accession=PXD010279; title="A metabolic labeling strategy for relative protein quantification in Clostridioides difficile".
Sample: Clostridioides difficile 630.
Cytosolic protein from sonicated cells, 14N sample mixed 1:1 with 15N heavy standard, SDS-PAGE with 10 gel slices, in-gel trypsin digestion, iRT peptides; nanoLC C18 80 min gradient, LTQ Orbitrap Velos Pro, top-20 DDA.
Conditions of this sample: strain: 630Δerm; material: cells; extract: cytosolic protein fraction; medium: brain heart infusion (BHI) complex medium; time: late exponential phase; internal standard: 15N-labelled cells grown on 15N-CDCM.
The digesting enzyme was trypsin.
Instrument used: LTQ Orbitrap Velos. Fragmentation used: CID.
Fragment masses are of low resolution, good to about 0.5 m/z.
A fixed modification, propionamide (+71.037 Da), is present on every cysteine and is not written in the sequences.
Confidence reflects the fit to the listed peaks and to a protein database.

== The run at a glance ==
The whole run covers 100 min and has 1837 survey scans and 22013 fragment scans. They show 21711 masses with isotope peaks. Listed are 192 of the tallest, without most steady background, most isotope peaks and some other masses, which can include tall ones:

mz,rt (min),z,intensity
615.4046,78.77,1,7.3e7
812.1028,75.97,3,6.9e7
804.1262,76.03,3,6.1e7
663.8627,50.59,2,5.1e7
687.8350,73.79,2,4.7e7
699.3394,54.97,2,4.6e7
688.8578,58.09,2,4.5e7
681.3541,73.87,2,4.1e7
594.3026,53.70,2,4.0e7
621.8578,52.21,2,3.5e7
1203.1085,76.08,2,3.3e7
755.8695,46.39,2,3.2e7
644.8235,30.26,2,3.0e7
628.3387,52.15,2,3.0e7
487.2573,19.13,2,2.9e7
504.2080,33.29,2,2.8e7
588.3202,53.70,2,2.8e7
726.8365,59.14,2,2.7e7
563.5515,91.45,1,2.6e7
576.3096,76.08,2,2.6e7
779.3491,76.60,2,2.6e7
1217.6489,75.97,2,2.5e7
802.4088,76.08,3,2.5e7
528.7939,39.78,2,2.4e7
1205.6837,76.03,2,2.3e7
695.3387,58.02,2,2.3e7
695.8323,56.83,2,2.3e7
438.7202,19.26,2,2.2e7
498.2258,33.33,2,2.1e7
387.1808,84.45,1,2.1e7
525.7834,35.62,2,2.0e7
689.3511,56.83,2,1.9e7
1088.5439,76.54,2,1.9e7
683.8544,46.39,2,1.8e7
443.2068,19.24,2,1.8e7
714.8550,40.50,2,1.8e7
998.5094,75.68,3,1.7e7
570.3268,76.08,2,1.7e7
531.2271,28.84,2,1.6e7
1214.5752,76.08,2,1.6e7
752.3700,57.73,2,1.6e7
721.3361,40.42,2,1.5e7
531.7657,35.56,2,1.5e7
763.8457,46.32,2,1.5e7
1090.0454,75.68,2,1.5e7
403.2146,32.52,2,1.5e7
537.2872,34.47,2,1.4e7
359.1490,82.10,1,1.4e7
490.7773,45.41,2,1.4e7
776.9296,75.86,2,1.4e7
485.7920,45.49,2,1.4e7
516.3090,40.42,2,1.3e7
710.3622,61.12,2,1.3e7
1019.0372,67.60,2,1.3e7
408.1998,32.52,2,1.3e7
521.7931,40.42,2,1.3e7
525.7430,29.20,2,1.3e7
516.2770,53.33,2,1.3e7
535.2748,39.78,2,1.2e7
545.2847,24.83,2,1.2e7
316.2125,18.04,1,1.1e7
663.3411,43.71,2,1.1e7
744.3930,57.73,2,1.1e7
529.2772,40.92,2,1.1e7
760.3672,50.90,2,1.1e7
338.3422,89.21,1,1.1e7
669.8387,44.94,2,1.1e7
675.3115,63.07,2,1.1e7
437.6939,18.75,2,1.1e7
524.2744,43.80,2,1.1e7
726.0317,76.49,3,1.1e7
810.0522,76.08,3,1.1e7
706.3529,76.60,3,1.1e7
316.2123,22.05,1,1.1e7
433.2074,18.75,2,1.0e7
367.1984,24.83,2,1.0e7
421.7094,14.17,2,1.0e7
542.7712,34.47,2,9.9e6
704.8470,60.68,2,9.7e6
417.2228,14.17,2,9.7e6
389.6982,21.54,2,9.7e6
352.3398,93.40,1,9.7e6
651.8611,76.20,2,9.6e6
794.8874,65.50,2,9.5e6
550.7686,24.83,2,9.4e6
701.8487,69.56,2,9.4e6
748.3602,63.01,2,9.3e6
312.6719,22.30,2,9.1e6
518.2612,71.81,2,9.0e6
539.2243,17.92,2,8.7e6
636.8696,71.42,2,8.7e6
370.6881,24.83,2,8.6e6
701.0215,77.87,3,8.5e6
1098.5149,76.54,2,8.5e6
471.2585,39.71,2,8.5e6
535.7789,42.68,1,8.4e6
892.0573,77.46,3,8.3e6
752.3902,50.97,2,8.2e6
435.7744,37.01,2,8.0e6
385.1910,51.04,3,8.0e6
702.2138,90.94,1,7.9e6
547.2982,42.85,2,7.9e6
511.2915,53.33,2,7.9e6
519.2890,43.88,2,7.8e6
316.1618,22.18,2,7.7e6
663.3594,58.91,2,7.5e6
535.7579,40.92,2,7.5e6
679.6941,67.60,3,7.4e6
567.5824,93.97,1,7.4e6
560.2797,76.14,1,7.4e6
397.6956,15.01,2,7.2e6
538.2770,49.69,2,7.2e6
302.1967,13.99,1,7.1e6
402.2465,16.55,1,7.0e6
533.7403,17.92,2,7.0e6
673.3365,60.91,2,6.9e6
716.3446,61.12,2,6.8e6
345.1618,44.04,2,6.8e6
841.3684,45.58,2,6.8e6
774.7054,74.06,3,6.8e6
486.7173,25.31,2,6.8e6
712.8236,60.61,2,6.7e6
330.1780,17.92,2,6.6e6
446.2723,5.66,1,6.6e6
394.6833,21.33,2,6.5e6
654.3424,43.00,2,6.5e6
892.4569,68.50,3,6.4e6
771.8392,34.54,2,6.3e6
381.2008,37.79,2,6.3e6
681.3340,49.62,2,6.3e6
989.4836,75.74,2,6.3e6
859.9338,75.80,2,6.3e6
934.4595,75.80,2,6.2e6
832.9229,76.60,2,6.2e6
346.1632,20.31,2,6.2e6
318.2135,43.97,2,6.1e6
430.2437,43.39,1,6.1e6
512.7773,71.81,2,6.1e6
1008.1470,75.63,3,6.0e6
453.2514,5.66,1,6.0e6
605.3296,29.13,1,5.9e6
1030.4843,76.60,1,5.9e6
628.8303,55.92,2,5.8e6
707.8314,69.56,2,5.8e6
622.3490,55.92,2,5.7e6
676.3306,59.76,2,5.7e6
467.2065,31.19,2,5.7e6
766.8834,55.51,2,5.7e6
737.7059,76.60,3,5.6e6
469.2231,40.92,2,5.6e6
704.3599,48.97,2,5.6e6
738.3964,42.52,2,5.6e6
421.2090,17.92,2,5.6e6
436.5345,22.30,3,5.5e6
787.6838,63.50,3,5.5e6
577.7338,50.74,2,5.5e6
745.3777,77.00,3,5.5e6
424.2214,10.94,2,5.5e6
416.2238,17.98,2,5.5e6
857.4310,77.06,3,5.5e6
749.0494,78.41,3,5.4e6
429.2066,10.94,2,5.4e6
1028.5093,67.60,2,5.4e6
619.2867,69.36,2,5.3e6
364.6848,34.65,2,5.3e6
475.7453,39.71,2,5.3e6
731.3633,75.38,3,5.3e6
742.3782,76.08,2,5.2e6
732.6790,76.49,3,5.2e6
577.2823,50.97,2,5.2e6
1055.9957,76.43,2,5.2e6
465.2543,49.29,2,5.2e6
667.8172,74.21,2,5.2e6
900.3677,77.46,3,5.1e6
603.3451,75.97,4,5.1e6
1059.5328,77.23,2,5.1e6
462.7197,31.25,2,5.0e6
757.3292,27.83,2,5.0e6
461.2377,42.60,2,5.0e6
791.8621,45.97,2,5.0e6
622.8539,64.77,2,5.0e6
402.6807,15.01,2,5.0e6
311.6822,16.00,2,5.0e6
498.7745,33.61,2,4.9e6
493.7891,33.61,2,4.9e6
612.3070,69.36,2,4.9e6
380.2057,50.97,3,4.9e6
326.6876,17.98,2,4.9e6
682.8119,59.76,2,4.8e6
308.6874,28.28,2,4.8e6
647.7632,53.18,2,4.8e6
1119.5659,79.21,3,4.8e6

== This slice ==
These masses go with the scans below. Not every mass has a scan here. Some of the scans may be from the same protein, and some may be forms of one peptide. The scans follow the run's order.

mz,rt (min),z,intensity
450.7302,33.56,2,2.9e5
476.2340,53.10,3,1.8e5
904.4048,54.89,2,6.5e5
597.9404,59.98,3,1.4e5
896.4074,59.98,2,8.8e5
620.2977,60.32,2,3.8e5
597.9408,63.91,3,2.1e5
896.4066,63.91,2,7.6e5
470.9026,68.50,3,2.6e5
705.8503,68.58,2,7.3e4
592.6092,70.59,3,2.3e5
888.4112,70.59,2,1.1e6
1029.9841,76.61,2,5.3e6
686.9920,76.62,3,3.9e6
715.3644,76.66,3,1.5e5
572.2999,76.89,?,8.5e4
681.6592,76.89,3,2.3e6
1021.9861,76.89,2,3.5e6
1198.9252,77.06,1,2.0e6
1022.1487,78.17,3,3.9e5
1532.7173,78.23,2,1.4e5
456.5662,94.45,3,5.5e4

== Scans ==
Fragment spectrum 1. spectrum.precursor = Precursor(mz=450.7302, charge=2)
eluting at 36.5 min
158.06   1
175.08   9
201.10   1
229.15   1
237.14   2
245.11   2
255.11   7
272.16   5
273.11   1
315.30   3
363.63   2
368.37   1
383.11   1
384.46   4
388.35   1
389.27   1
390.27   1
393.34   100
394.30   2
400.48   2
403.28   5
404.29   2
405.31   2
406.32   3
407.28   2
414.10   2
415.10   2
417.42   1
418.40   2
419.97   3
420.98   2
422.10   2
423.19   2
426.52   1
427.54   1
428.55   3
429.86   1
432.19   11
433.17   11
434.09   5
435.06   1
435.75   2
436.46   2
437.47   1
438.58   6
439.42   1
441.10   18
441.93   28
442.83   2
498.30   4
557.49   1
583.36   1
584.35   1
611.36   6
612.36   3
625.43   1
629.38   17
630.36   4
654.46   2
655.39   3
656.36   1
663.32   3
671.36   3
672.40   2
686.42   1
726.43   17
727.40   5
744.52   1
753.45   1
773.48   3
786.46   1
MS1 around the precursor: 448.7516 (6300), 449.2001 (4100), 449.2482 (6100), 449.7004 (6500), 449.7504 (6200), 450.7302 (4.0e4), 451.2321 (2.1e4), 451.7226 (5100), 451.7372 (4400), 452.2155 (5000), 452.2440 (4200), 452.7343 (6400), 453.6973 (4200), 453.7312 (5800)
Fragment annotation: y6^2 at 393.34, precursor-18^2 at 441.93, y5 at 629.38, b6 at 726.43, y1 at 175.08, b2-17 at 255.11, b6 isotope at 727.40, y3 at 403.28, y5 isotope at 630.36, b4 at 498.30, y5^2 at 315.30
Call: DRPELDR
P(correct): 0.95

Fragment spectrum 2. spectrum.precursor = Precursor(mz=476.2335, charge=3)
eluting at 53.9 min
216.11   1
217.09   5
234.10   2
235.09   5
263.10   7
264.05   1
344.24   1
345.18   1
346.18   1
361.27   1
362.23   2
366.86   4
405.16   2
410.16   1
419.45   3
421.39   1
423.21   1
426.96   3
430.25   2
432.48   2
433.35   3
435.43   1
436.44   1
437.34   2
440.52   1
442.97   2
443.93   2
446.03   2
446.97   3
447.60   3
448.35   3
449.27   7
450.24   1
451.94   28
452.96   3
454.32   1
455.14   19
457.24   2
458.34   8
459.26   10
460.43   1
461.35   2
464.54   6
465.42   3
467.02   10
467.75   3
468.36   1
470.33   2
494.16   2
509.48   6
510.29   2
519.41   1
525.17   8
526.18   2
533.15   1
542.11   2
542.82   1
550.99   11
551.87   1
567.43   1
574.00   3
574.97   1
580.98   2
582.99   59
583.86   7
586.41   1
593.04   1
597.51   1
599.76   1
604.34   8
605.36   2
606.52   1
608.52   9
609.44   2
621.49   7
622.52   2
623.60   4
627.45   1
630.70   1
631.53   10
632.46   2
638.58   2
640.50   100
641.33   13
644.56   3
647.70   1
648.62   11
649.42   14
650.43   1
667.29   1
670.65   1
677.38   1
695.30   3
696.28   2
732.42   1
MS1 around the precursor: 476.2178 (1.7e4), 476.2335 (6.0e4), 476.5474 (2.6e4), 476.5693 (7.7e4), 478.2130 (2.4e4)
Fragment annotation: y11^2 at 640.50, y10^2 at 582.99, y8^2 at 451.94, y4-17 at 458.34, b4 at 525.17, y5 at 604.34, b2 at 263.10, y9^2 at 509.48, a2 at 235.09, y6^2 at 366.86, b6 at 695.30, y5 isotope at 605.36, y2 at 234.10, b4 isotope at 526.18, y4-18 at 457.24, b6 isotope at 696.28
Call: FDM(+15.99)DGLKEIQSK
P(correct): 0.99

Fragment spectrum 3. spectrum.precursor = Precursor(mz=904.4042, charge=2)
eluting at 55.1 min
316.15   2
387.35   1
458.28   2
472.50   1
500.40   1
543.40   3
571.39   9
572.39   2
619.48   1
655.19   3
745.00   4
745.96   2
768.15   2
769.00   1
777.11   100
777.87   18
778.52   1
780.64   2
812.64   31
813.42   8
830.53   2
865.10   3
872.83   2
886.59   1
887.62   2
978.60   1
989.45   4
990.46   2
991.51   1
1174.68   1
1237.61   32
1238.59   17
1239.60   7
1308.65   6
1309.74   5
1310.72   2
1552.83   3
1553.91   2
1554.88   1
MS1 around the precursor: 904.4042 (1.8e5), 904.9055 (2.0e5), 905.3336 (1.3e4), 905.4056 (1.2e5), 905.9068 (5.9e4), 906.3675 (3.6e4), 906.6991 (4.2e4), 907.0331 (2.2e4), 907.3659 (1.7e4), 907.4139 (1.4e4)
Fragment annotation: y12^2 at 777.11, y9 at 1237.61, y13^2 at 812.64, y9 isotope at 1238.59, b6 at 571.39, y10 at 1308.65, y10 isotope at 1309.74, a6 at 543.40, y10^2 at 655.19, y12 at 1552.83, y12 isotope at 1553.91, b6 isotope at 572.39, b5 at 500.40, b9 at 978.60
Call: AIAPFAPYM(+15.99)SEEM(+15.99)YR
P(correct): 0.90

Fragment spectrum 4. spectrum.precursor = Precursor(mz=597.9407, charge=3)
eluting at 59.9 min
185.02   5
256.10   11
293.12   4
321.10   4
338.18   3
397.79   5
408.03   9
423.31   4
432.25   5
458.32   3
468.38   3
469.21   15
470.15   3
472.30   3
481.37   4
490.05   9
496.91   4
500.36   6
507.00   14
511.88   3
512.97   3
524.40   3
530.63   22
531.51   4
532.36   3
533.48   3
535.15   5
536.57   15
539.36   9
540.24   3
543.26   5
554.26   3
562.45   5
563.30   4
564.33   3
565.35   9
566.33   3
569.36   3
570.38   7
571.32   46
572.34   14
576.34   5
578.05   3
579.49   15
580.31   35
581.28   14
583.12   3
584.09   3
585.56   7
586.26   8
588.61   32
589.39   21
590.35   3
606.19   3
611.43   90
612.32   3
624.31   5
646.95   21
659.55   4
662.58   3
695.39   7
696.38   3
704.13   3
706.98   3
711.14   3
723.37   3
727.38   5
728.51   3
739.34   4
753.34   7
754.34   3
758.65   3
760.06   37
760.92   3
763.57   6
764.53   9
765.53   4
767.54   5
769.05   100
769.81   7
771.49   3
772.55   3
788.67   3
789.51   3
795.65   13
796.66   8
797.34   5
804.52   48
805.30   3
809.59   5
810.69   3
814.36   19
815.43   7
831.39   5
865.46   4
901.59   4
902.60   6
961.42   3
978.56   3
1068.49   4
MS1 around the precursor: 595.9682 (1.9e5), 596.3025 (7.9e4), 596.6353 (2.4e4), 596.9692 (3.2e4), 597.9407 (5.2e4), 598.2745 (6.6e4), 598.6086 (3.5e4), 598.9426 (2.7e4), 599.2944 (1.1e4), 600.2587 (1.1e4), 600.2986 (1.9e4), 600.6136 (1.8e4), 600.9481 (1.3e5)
Against scan 3, this peptide measures about 15.99 Da lighter. Shared peaks include that scan's b5, b6 and b9. Moved by the same mass, divided by the ion's charge: that scan's y10^2 to 646.95, y12^2 to 769.05, y13^2 to 804.52.
Fragment annotation: y12^2 at 769.05, y9^2 at 611.43, y13^2 at 804.52, b6 at 571.32, y12-18^2 at 760.06, y4-18 at 580.31, b11-18^2 at 588.61, y10^2 at 646.95, y6 at 814.36, y3 at 469.21, b6 isotope at 572.34, y4-18 isotope at 581.28, b3 at 256.10, b9^2 at 490.05, y6 isotope at 815.43, b5 at 500.36, y5 at 727.38, b8 at 831.39, y2 at 338.18, y7 at 961.42, b9 at 978.56, y3 isotope at 470.15
Call: AIAPFAPYM(+15.99)SEEMYR
P(correct): 0.99

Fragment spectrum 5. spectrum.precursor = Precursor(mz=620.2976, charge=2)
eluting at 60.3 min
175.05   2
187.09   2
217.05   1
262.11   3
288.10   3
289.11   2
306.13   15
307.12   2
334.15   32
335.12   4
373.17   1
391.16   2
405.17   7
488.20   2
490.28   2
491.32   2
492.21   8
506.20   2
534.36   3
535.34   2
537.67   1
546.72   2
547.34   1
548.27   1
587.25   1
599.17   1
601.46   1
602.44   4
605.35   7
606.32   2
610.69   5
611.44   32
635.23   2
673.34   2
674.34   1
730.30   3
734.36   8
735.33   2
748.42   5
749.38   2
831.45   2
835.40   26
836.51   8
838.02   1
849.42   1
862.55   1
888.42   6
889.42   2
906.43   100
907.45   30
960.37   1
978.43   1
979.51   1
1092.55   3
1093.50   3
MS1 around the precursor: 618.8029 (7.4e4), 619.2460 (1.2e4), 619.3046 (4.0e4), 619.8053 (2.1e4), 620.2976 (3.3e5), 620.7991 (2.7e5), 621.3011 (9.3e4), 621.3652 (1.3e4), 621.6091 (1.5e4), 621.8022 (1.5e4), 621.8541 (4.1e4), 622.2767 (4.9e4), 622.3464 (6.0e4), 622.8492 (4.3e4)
Fragment annotation: y8 at 906.43, b2 at 334.15, precursor-18^2 at 611.44, y8 isotope at 907.45, y7 at 835.40, a2 at 306.13, y4 at 492.21, y7 isotope at 836.51, y6 at 734.36, b3 at 405.17, y5 at 605.35, y8-18 at 888.42, b6 at 748.42, y2 at 262.11, y9 at 1092.55, b9 at 1093.50, b6-18 at 730.30, b4-18 at 488.20, b4 at 506.20, y3 at 391.16, y5 isotope at 606.32, y9^2 at 546.72, b5 at 635.23, y6 isotope at 735.33, b6 isotope at 749.38, b7 at 849.42, b8 at 978.43, b8 isotope at 979.51
Call: FWATELTEDK
P(correct): 0.99

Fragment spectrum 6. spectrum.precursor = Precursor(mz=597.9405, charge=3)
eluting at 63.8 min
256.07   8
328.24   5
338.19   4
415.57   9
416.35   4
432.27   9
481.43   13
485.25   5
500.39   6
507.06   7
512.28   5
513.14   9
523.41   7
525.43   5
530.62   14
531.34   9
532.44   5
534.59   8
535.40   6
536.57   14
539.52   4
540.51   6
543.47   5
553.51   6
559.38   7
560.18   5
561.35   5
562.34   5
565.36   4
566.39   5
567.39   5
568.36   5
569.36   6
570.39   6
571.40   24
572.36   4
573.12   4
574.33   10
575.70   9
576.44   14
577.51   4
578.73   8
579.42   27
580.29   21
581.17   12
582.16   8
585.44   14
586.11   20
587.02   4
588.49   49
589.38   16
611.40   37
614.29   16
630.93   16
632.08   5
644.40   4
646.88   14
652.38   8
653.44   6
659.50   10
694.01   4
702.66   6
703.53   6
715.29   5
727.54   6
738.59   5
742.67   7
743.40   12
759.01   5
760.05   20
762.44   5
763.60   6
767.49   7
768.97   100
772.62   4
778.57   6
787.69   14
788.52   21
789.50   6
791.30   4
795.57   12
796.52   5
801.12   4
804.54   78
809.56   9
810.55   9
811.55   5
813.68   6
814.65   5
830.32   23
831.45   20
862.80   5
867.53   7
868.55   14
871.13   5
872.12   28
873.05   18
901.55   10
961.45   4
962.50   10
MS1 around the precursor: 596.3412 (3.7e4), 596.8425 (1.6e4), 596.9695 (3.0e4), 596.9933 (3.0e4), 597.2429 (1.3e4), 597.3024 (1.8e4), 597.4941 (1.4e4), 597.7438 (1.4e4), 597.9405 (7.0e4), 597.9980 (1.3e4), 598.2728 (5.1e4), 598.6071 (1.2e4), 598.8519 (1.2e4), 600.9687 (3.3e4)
Same precursor as scan 4, but 4 min later. A modification may sit on another residue here, which would move the fragments between the two sites. Shared peaks include that scan's b5, b6, y2, y7, y9^2, y10^2, y12^2 and y13^2.
Fragment annotation: y12^2 at 768.97, y13^2 at 804.54, y9^2 at 611.40, b6 at 571.40, y6 at 830.32, y4 at 614.29, y10^2 at 646.88, y7^2 at 481.43, y5 at 743.40, b9 at 962.50, b14^2 at 809.56, b3 at 256.07, b5 at 500.39, y3 at 485.25, y7 at 961.45, y2 at 338.19, b6 isotope at 572.36
Call: AIAPFAPYMSEEM(+15.99)YR
P(correct): 0.99

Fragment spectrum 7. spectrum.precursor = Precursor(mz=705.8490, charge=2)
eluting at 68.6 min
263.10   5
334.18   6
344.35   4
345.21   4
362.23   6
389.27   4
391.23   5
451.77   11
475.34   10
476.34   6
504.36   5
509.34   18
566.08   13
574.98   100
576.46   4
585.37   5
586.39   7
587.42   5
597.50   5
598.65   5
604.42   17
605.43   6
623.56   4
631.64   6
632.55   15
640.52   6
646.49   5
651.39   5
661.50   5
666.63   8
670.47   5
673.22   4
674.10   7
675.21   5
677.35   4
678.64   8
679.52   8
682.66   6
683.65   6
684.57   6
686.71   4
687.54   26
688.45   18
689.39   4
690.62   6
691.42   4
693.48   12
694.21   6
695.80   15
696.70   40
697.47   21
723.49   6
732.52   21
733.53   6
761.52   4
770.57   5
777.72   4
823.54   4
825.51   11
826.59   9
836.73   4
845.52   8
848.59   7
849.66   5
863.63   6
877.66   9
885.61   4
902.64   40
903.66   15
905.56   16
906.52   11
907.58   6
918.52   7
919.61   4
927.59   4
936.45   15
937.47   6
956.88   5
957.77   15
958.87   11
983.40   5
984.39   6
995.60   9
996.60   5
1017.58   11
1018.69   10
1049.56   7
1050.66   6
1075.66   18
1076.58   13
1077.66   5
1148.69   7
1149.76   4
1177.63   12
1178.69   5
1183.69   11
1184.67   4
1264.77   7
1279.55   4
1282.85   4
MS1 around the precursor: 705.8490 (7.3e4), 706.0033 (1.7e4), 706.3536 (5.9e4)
Relative to scan 2, the neutral mass is about 16.00 Da lighter. Recurring here: scan 2's b2, y5 and y8^2. Moved by the same mass, divided by the ion's charge: that scan's y10^2 to 574.98, y11^2 to 632.55.
Fragment annotation: y10^2 at 574.98, y8 at 902.64, precursor-18^2 at 696.70, y6 at 732.52, b4 or y9^2 at 509.34, y5 at 604.42, y11^2 at 632.55, b8 at 936.45, y8 isotope at 903.66, y10-18^2 or b5 at 566.08, b10 at 1177.63, y9 at 1017.58, y8^2 at 451.77, y4 at 475.34, y7 at 845.52, y10 at 1148.69, y5-18 at 586.39, b9 at 1049.56, b8-18 at 918.52, b11 at 1264.77, y6 isotope at 733.53, y3 at 362.23, y5 isotope at 605.43, b9 isotope at 1050.66, b8 isotope at 937.47, b10 isotope at 1178.69, a6 at 651.39, b2 at 263.10, y3-17 at 345.21, y10 isotope at 1149.76, y3-18 at 344.35, y8-17 at 885.61
Call: FDMDGLKEIQSK
P(correct): 0.99

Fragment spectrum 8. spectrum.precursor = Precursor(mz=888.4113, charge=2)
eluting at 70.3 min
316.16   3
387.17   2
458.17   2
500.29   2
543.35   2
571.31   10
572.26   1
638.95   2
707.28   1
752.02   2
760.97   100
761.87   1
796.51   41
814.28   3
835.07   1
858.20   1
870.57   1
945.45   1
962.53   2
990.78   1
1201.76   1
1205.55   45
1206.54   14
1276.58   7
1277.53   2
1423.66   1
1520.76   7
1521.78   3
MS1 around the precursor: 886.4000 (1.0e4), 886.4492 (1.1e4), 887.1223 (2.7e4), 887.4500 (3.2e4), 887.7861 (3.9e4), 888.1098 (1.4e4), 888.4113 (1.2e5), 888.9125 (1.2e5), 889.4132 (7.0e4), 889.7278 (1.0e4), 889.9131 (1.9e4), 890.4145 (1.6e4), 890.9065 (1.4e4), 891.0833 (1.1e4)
Relative to scan 6, the neutral mass is about 15.99 Da lighter. The peaks in common include that scan's b5, b6 and b9. Moved by the same mass, divided by the ion's charge: scan 6's y6 to 814.28, y12^2 to 760.97, y13^2 to 796.51.
Fragment annotation: y12^2 at 760.97, y9 at 1205.55, y13^2 at 796.51, y9 isotope at 1206.54, b6 at 571.31, y10 at 1276.58, y12 at 1520.76, y12 isotope at 1521.78, y6 at 814.28, a6 at 543.35, y10 isotope at 1277.53, b9 at 962.53, b5 at 500.29, b6 isotope at 572.26
Call: AIAPFAPYMSEEMYR
P(correct): 0.99

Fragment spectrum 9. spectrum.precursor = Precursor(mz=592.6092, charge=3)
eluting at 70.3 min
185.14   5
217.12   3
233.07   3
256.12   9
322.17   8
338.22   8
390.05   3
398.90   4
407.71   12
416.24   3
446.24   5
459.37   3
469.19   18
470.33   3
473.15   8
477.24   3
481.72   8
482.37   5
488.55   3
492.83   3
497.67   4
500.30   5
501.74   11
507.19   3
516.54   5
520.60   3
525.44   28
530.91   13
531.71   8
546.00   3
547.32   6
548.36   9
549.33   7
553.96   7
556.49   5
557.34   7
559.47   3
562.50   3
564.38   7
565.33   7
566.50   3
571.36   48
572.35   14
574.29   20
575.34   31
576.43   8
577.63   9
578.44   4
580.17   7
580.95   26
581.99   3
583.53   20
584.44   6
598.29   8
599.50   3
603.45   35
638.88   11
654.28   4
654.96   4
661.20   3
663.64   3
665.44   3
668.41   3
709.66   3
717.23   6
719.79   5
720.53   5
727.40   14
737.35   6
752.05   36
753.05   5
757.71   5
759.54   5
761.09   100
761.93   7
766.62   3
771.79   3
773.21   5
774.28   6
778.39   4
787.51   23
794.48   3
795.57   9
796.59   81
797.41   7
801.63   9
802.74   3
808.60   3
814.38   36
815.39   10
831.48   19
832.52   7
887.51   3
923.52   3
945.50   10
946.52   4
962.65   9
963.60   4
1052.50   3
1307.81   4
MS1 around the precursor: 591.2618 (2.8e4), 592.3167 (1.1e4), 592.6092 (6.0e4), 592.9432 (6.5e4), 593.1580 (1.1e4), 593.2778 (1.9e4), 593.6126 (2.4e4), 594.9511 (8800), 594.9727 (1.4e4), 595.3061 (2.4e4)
The same neutral mass as scan 8, in a different charge state and at about the same time. Recurring here: scan 8's b5, b6, b9, y6, y12^2 and y13^2.
Fragment annotation: y12^2 at 761.09, y13^2 at 796.59, b6 at 571.36, y6 at 814.38, y12-18^2 at 752.05, y9^2 at 603.45, b10^2 at 525.44, b11-18^2 at 580.95, y13-18^2 at 787.51, b8 at 831.48, y3 at 469.19, b6 isotope at 572.35, y5 at 727.40, y10^2 at 638.88, y6 isotope at 815.39, y7 at 945.50, b3 at 256.12, b14^2 at 801.63, b9 at 962.65, y4 at 598.29, b9^2 at 481.72, y2 at 338.22, b8 isotope at 832.52, b2 at 185.14, b5 at 500.30, y7 isotope at 946.52, b9 isotope at 963.60, y3 isotope at 470.33, b7 at 668.41
Call: AIAPFAPYMSEEMYR
P(correct): 0.99

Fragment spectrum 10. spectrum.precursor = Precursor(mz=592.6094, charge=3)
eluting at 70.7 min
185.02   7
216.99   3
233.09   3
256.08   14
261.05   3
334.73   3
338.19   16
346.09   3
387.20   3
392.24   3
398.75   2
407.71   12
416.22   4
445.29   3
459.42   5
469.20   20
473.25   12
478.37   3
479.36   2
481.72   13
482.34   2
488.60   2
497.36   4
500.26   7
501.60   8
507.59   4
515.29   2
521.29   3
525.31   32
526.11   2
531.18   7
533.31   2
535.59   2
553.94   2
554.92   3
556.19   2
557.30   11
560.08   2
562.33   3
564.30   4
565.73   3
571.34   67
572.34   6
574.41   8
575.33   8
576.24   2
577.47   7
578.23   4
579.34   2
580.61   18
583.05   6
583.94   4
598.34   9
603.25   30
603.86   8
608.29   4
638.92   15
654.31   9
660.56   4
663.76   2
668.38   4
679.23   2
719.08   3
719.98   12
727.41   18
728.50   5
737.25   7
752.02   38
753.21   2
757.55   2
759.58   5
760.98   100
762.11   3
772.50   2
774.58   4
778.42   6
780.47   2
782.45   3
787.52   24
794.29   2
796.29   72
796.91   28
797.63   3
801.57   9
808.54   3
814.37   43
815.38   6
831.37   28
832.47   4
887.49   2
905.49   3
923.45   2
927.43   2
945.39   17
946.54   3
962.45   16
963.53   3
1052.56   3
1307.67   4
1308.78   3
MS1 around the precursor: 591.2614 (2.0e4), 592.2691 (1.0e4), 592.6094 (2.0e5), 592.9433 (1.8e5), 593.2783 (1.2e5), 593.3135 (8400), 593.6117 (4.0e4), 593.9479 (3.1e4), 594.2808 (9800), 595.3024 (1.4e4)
The same precursor as scan 9 and at about the same time. Recurring here: scan 9's y4, y5, y6, y7, y9^2, y10^2, y12^2 and y13^2.
Fragment annotation: y12^2 at 760.98, y13^2 at 796.29, b6 at 571.34, y6 at 814.37, y12-18^2 at 752.02, b10^2 at 525.31, y9^2 at 603.25, b8 at 831.37, y13-18^2 at 787.52, y3 at 469.20, y5 at 727.41, y7 at 945.39, y2 at 338.19, b9 at 962.45, y10^2 at 638.92, b3 at 256.08, b9^2 at 481.72, y6^2 or b8-18^2 at 407.71, b13^2 at 719.98, y4 at 598.34, b14^2 at 801.57, b12^2 at 654.31, b5 at 500.26, y6 isotope at 815.38, b6 isotope at 572.34, y5 isotope at 728.50, b7 at 668.38, b12 at 1307.67, b8 isotope at 832.47, b8^2 at 416.22, y7 isotope at 946.54, b12 isotope at 1308.78, b9 isotope at 963.53, b7^2 at 334.73, y8^2 at 554.92
Call: AIAPFAPYMSEEMYR
P(correct): 0.99

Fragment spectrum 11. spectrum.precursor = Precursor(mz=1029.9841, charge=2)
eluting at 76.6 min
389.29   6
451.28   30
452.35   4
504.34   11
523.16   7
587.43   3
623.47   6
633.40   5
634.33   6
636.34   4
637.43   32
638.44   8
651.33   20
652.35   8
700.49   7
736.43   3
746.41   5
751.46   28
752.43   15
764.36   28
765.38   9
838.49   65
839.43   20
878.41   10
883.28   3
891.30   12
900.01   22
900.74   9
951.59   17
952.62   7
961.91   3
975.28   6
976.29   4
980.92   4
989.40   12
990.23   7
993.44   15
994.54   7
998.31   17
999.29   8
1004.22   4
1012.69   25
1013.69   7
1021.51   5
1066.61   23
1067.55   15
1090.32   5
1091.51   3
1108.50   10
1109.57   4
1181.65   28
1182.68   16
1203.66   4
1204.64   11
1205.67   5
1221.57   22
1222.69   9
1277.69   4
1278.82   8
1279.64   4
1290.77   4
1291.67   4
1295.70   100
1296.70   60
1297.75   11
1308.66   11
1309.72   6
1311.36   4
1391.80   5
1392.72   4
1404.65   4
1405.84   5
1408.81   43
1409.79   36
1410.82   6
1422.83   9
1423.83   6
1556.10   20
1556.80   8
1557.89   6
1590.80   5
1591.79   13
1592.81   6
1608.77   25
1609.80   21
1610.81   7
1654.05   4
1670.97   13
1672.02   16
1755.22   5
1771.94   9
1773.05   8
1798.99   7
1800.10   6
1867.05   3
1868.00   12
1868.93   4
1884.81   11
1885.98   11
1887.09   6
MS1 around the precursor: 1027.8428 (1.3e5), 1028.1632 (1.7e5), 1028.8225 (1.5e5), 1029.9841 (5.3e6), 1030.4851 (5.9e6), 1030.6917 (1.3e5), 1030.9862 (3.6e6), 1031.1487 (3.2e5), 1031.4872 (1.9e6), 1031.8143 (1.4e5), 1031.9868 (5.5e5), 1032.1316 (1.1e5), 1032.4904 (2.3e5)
Fragment annotation: y10 at 1295.70, y6 at 838.49, y10 isotope at 1296.70, y11 at 1408.81, y11 isotope at 1409.79, y4 at 637.43, y3 at 451.28, b6 at 764.36, y9 at 1181.65, y5 at 751.46, b13 at 1608.77, y8 at 1066.61, y14^2 at 900.01, b10 at 1221.57, b13 isotope at 1609.80, y6 isotope at 839.43, b5 at 651.33, y7 at 951.59, y13 isotope at 1672.02, y9 isotope at 1182.68, y8 isotope at 1067.55, b8 at 993.44, y5 isotope at 752.43, y13 at 1670.97, b13-17 at 1591.79, b15 at 1884.81, b11 at 1308.66, b15 isotope at 1885.98, b10-17 at 1204.64, b4 at 504.34, b7 at 878.41, b9 at 1108.50, b14 at 1771.94, b10 isotope at 1222.69, b12 at 1422.83, b6 isotope at 765.38, y4 isotope at 638.44, b14 isotope at 1773.05, b5 isotope at 652.35, y7 isotope at 952.62, b8 isotope at 994.54, y14 at 1798.99, b3 at 389.29, b13-17 isotope at 1592.81, b11 isotope at 1309.72, a5 at 623.47, b5-17 at 634.33, y14 isotope at 1800.10, b12 isotope at 1423.83, y11-17 at 1391.80, b5-18 at 633.40, b10-17 isotope at 1205.67, b6-18 at 746.41, b13-18 at 1590.80, y10-18 at 1277.69, b12-18 at 1404.65, b9 isotope at 1109.57, b11-18 at 1290.77, y3 isotope at 452.35, y11-17 isotope at 1392.72, b10-18 at 1203.66, b15-18 at 1867.05, a6 at 736.43
Call: M(+15.99)IQDFINDDLSNWYIR
P(correct): 0.99

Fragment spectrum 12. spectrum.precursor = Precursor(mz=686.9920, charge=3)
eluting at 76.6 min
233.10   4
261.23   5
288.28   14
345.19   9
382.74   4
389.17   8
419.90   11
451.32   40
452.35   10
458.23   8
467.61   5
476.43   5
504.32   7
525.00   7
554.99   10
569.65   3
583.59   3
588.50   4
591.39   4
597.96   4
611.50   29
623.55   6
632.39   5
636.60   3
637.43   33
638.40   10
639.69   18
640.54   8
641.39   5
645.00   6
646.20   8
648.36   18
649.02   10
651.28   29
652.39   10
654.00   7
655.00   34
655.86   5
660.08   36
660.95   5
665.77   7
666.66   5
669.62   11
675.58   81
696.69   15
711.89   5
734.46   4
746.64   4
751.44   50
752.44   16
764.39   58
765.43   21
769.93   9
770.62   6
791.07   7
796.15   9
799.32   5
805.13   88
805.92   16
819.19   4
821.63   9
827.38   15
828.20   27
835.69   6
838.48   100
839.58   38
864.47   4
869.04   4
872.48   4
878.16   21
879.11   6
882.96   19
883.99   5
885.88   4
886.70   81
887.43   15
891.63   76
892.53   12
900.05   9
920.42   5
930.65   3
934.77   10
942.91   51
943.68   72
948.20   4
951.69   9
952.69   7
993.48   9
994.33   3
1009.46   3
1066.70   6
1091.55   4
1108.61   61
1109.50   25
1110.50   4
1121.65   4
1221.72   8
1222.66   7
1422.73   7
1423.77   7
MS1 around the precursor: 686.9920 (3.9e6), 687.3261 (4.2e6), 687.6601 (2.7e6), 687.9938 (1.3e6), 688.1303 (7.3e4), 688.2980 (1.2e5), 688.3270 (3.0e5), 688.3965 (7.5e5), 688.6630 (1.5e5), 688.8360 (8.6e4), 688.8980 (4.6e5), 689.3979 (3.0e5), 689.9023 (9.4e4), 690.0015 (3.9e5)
Same neutral mass as scan 11, in a different charge state and at about the same time. The peaks in common include that scan's b12, y3, y4, y5, y6, y7, y8 and y14^2.
Fragment annotation: y6 at 838.48, b13^2 at 805.13, b14^2 at 886.70, b9 at 1108.61, b6 at 764.39, b15^2 at 942.91, y5 at 751.44, y3 at 451.32, y6 isotope at 839.58, b11^2 at 655.00, y4 at 637.43, b5 at 651.28, b10^2 at 611.50, b9 isotope at 1109.50, b6 isotope at 765.43, y10^2 at 648.36, y5 isotope at 752.44, y2 at 288.28, y6^2 at 419.90, y4 isotope at 638.40, y3 isotope at 452.35, b9^2 at 554.99, b5 isotope at 652.39, b13-18^2 at 796.15, b8 at 993.48, y7 at 951.69, y14^2 at 900.05, b10 at 1221.72, b3 at 389.17, b12 at 1422.73, b10 isotope at 1222.66, b4 at 504.32, b12 isotope at 1423.77, y7 isotope at 952.69, y8 at 1066.70, b2 at 261.23, b12^2 at 711.89, y9^2 at 591.39, y5-17 at 734.46, a2 at 233.10, b8 isotope at 994.33
Call: M(+15.99)IQDFINDDLSNWYIR
P(correct): 0.99

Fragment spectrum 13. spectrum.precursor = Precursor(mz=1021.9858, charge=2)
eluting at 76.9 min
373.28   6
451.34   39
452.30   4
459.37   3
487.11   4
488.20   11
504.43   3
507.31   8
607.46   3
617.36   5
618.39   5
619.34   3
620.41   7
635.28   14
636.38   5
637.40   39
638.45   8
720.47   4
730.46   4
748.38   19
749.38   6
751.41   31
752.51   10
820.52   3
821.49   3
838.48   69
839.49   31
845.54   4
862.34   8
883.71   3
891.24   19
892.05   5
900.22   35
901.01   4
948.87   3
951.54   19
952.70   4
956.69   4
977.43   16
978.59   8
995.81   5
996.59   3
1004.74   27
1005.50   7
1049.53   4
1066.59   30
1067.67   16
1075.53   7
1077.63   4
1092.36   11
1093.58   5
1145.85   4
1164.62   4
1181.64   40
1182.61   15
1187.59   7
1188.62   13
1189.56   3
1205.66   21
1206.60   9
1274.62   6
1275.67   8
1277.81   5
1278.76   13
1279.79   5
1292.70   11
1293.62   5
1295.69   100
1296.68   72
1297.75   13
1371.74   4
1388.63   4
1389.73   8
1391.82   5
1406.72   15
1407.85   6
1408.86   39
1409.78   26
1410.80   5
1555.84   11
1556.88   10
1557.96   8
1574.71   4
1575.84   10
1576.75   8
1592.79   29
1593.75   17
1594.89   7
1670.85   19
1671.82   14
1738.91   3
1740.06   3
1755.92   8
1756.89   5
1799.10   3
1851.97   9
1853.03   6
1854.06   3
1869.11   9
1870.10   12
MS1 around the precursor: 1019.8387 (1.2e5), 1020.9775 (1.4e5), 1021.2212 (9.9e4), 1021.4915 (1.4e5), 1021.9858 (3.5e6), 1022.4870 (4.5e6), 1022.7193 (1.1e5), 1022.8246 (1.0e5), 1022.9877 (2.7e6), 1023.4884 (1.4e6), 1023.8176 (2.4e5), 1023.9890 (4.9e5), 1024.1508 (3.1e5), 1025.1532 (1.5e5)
Compared with scan 11, the neutral mass is about 16.00 Da lighter. The peaks in common include scan 11's y6, y7, y8, y9, y10, y11, y13 and y14^2. Shifted by that mass: scan 11's b3 to 373.28, b4 to 488.20, b5 to 635.28, b6 to 748.38, b7 to 862.34.
Fragment annotation: y10 at 1295.69, y10 isotope at 1296.68, y6 at 838.48, y9 at 1181.64, y3 at 451.34, y4 at 637.40, y11 at 1408.86, y14^2 at 900.22, y6 isotope at 839.49, y5 at 751.41, y8 at 1066.59, b13 at 1592.79, y11 isotope at 1409.78, b10 at 1205.66, b6 at 748.38, y13 at 1670.85, y7 at 951.54, b13 isotope at 1593.75, b8 at 977.43, y8 isotope at 1067.67, b12 at 1406.72, y9 isotope at 1182.61, y13 isotope at 1671.82, b5 at 635.28, b10-17 at 1188.62, b11 at 1292.70, y12 at 1555.84, b4 at 488.20, y12 isotope at 1556.88, y5 isotope at 752.51, b13-17 at 1575.84, b10 isotope at 1206.60, b15-17 at 1851.97, y4 isotope at 638.45, b7 at 862.34, b13-17 isotope at 1576.75, b11-17 at 1275.67, b12-17 at 1389.73, b14 at 1755.92, b8 isotope at 978.59, b10-18 at 1187.59, y4-17 at 620.41, b9-17 at 1075.53, b12 isotope at 1407.85, b11-18 at 1274.62, b3 at 373.28, b15-17 isotope at 1853.03, b6 isotope at 749.38, b14 isotope at 1756.89, b5 isotope at 636.38, b5-18 at 617.36, y11-17 at 1391.82, b11 isotope at 1293.62, y15^2 at 956.69, b13-18 at 1574.71, b6-18 at 730.46, b7-17 at 845.54, y9-17 at 1164.62, y7 isotope at 952.70, b12-18 at 1388.63, y8-17 at 1049.53, a6 at 720.47, y3 isotope at 452.30, a5 at 607.46, b14-17 isotope at 1740.06, b10-17 isotope at 1189.56, b14-17 at 1738.91, y6-17 at 821.49, y6-18 at 820.52
Call: MIQDFINDDLSNWYIR
P(correct): 0.99

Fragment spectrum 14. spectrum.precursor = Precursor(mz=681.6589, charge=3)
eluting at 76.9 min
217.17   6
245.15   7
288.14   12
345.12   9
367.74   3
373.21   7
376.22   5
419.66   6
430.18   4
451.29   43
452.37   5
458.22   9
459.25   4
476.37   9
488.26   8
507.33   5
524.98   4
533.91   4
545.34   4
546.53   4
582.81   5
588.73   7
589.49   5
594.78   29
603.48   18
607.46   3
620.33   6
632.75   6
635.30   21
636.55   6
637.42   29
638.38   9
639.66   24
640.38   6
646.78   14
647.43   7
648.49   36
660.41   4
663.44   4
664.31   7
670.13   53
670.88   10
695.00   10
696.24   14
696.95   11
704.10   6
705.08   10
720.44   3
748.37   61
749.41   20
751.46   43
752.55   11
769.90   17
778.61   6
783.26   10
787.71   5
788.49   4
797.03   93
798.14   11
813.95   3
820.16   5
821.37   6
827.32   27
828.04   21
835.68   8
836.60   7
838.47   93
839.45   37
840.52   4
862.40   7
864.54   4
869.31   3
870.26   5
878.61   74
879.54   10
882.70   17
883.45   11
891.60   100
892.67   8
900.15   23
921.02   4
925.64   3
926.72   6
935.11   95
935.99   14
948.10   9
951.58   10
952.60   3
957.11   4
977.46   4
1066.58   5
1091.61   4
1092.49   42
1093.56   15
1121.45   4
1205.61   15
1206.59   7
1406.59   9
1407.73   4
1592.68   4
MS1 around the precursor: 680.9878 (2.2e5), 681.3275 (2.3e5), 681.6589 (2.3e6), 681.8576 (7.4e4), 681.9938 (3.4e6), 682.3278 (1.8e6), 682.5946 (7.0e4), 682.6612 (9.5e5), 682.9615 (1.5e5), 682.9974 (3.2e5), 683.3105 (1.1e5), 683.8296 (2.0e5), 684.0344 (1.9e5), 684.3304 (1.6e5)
Same neutral mass as scan 13, at another charge and at about the same time. The peaks in common include that scan's b13, y3, y4, y5, y6, y7, y8 and y14^2.
Fragment annotation: b15^2 at 935.11, b13^2 at 797.03, y6 at 838.47, b14^2 at 878.61, b6 at 748.37, y3 at 451.29, y5 at 751.46, b9 at 1092.49, y6 isotope at 839.45, y10^2 at 648.49, y4 at 637.42, y14^2 at 900.15, b5 at 635.30, b6 isotope at 749.41, b10^2 at 603.48, b10 at 1205.61, b9 isotope at 1093.56, b11^2 at 646.78, y2 at 288.14, y5 isotope at 752.55, y7 at 951.58, y11^2 at 705.08, b12-18^2 at 695.00, y7^2 at 476.37, y4 isotope at 638.38, b12 at 1406.59, b4 at 488.26, b3 at 373.21, b10 isotope at 1206.59, b2 at 245.15, b7 at 862.40, y12^2 at 778.61, y4-17 at 620.33, a2 at 217.17, y5^2 at 376.22, y8 at 1066.58, y3 isotope at 452.37, b8 at 977.46, b12 isotope at 1407.73, b13 at 1592.68, y8^2 at 533.91, y7 isotope at 952.60, a6 at 720.44
Call: MIQDFINDDLSNWYIR
P(correct): 0.99

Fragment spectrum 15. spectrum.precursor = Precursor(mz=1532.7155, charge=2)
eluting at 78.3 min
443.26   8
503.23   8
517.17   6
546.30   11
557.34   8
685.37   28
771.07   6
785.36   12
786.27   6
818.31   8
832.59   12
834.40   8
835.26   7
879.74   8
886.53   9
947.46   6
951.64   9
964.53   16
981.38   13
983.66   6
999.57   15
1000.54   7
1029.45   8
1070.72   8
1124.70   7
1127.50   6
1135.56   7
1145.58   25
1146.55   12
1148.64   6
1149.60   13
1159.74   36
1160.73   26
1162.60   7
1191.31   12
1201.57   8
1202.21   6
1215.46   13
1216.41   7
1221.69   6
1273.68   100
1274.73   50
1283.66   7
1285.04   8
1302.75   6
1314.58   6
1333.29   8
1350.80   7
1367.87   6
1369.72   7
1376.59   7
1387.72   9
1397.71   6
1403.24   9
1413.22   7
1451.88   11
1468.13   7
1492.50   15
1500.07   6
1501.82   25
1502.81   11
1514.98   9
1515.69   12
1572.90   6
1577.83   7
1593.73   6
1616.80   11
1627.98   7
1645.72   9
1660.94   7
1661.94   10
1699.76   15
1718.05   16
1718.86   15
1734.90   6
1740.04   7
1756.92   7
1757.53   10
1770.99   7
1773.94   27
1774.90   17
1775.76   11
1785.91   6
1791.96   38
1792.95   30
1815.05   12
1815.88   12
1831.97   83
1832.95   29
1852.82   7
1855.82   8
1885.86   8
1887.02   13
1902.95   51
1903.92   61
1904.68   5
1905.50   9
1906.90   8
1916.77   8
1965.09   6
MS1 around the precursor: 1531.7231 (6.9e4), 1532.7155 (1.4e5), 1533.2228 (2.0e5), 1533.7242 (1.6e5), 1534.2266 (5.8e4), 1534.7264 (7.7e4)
Fragment annotation: y10 at 1273.68, y15 at 1831.97, y16 isotope at 1903.92, y16 at 1902.95, y10 isotope at 1274.73, b15 at 1791.96, y9 at 1159.74, b15 isotope at 1792.95, y15 isotope at 1832.95, y5 at 685.37, b15-18 at 1773.94, y9 isotope at 1160.73, y12 at 1501.82, b9-17 at 1145.58, b8 at 999.57, y6 at 832.59, b9-17 isotope at 1146.55, b6 at 785.36, y12 isotope at 1502.81, y13 at 1616.80, b7 at 886.53, y16-17 at 1885.86, b14-18 at 1660.94, b9 at 1162.60, y11-17 at 1369.72, b8 isotope at 1000.54, b6 isotope at 786.27
Call: NVYNFFTLYANTDDINPTEFFVEYK
P(correct): 0.99

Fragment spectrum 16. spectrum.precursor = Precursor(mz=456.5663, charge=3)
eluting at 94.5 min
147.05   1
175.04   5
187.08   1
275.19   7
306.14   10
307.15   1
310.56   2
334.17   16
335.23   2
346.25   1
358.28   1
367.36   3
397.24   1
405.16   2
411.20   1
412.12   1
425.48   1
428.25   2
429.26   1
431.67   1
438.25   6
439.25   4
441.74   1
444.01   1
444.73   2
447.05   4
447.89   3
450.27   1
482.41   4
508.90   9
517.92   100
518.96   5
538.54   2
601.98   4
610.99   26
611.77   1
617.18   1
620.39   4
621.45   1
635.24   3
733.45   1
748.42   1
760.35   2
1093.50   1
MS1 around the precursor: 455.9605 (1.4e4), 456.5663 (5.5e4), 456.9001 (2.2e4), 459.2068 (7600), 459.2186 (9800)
Against scan 5, the neutral mass is about 128.10 Da heavier. Shared peaks include that scan's b2, b5 and b9. Shifted by that mass, divided by the ion's charge: that scan's y4 to 620.39 (y5 here), y9^2 to 610.99 (y10^2 here).
Fragment annotation: y9^2 at 517.92, y10^2 at 610.99, b2 at 334.17, a2 at 306.14, y9-18^2 at 508.90, y2 at 275.19, y8^2 at 482.41, y5 at 620.39, y10-18^2 at 601.98, y6^2 at 367.36, b5 at 635.24, b9 at 1093.50, y5 isotope at 621.45
Call: FWATELTEDKK
P(correct): 0.99

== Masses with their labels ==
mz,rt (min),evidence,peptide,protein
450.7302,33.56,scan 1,DRPELDR,ileS
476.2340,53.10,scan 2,FDM(+15.99)DGLKEIQSK,ileS
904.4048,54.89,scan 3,AIAPFAPYM(+15.99)SEEM(+15.99)YR,ileS
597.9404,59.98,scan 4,AIAPFAPYM(+15.99)SEEMYR,ileS
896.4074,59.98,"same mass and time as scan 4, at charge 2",AIAPFAPYM(+15.99)SEEMYR,ileS
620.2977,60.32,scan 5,FWATELTEDK,ileS
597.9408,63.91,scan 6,AIAPFAPYMSEEM(+15.99)YR,ileS
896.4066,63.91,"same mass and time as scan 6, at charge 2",AIAPFAPYMSEEM(+15.99)YR,ileS
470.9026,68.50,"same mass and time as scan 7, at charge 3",FDMDGLKEIQSK,ileS
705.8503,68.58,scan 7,FDMDGLKEIQSK,ileS
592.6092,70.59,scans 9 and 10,AIAPFAPYMSEEMYR,ileS
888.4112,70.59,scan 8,AIAPFAPYMSEEMYR,ileS
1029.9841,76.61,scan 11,M(+15.99)IQDFINDDLSNWYIR,ileS
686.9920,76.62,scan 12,M(+15.99)IQDFINDDLSNWYIR,ileS
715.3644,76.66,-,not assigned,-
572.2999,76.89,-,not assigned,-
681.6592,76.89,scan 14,MIQDFINDDLSNWYIR,ileS
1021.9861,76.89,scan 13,MIQDFINDDLSNWYIR,ileS
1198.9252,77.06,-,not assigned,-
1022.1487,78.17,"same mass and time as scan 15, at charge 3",NVYNFFTLYANTDDINPTEFFVEYK,ileS
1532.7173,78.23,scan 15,NVYNFFTLYANTDDINPTEFFVEYK,ileS
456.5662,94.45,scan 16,FWATELTEDKK,ileS

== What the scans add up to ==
- Scans 1, 2, 3, 4, 5, 6, 7, 8, 9, 10, 11, 12, 13, 14, 15 and 16: 7 peptides of Isoleucine--tRNA ligase (ileS, Q182V2). These scans cover residues 631-642, 649-680, 708-723, 729-739 and 755-769 of its 1035 residues.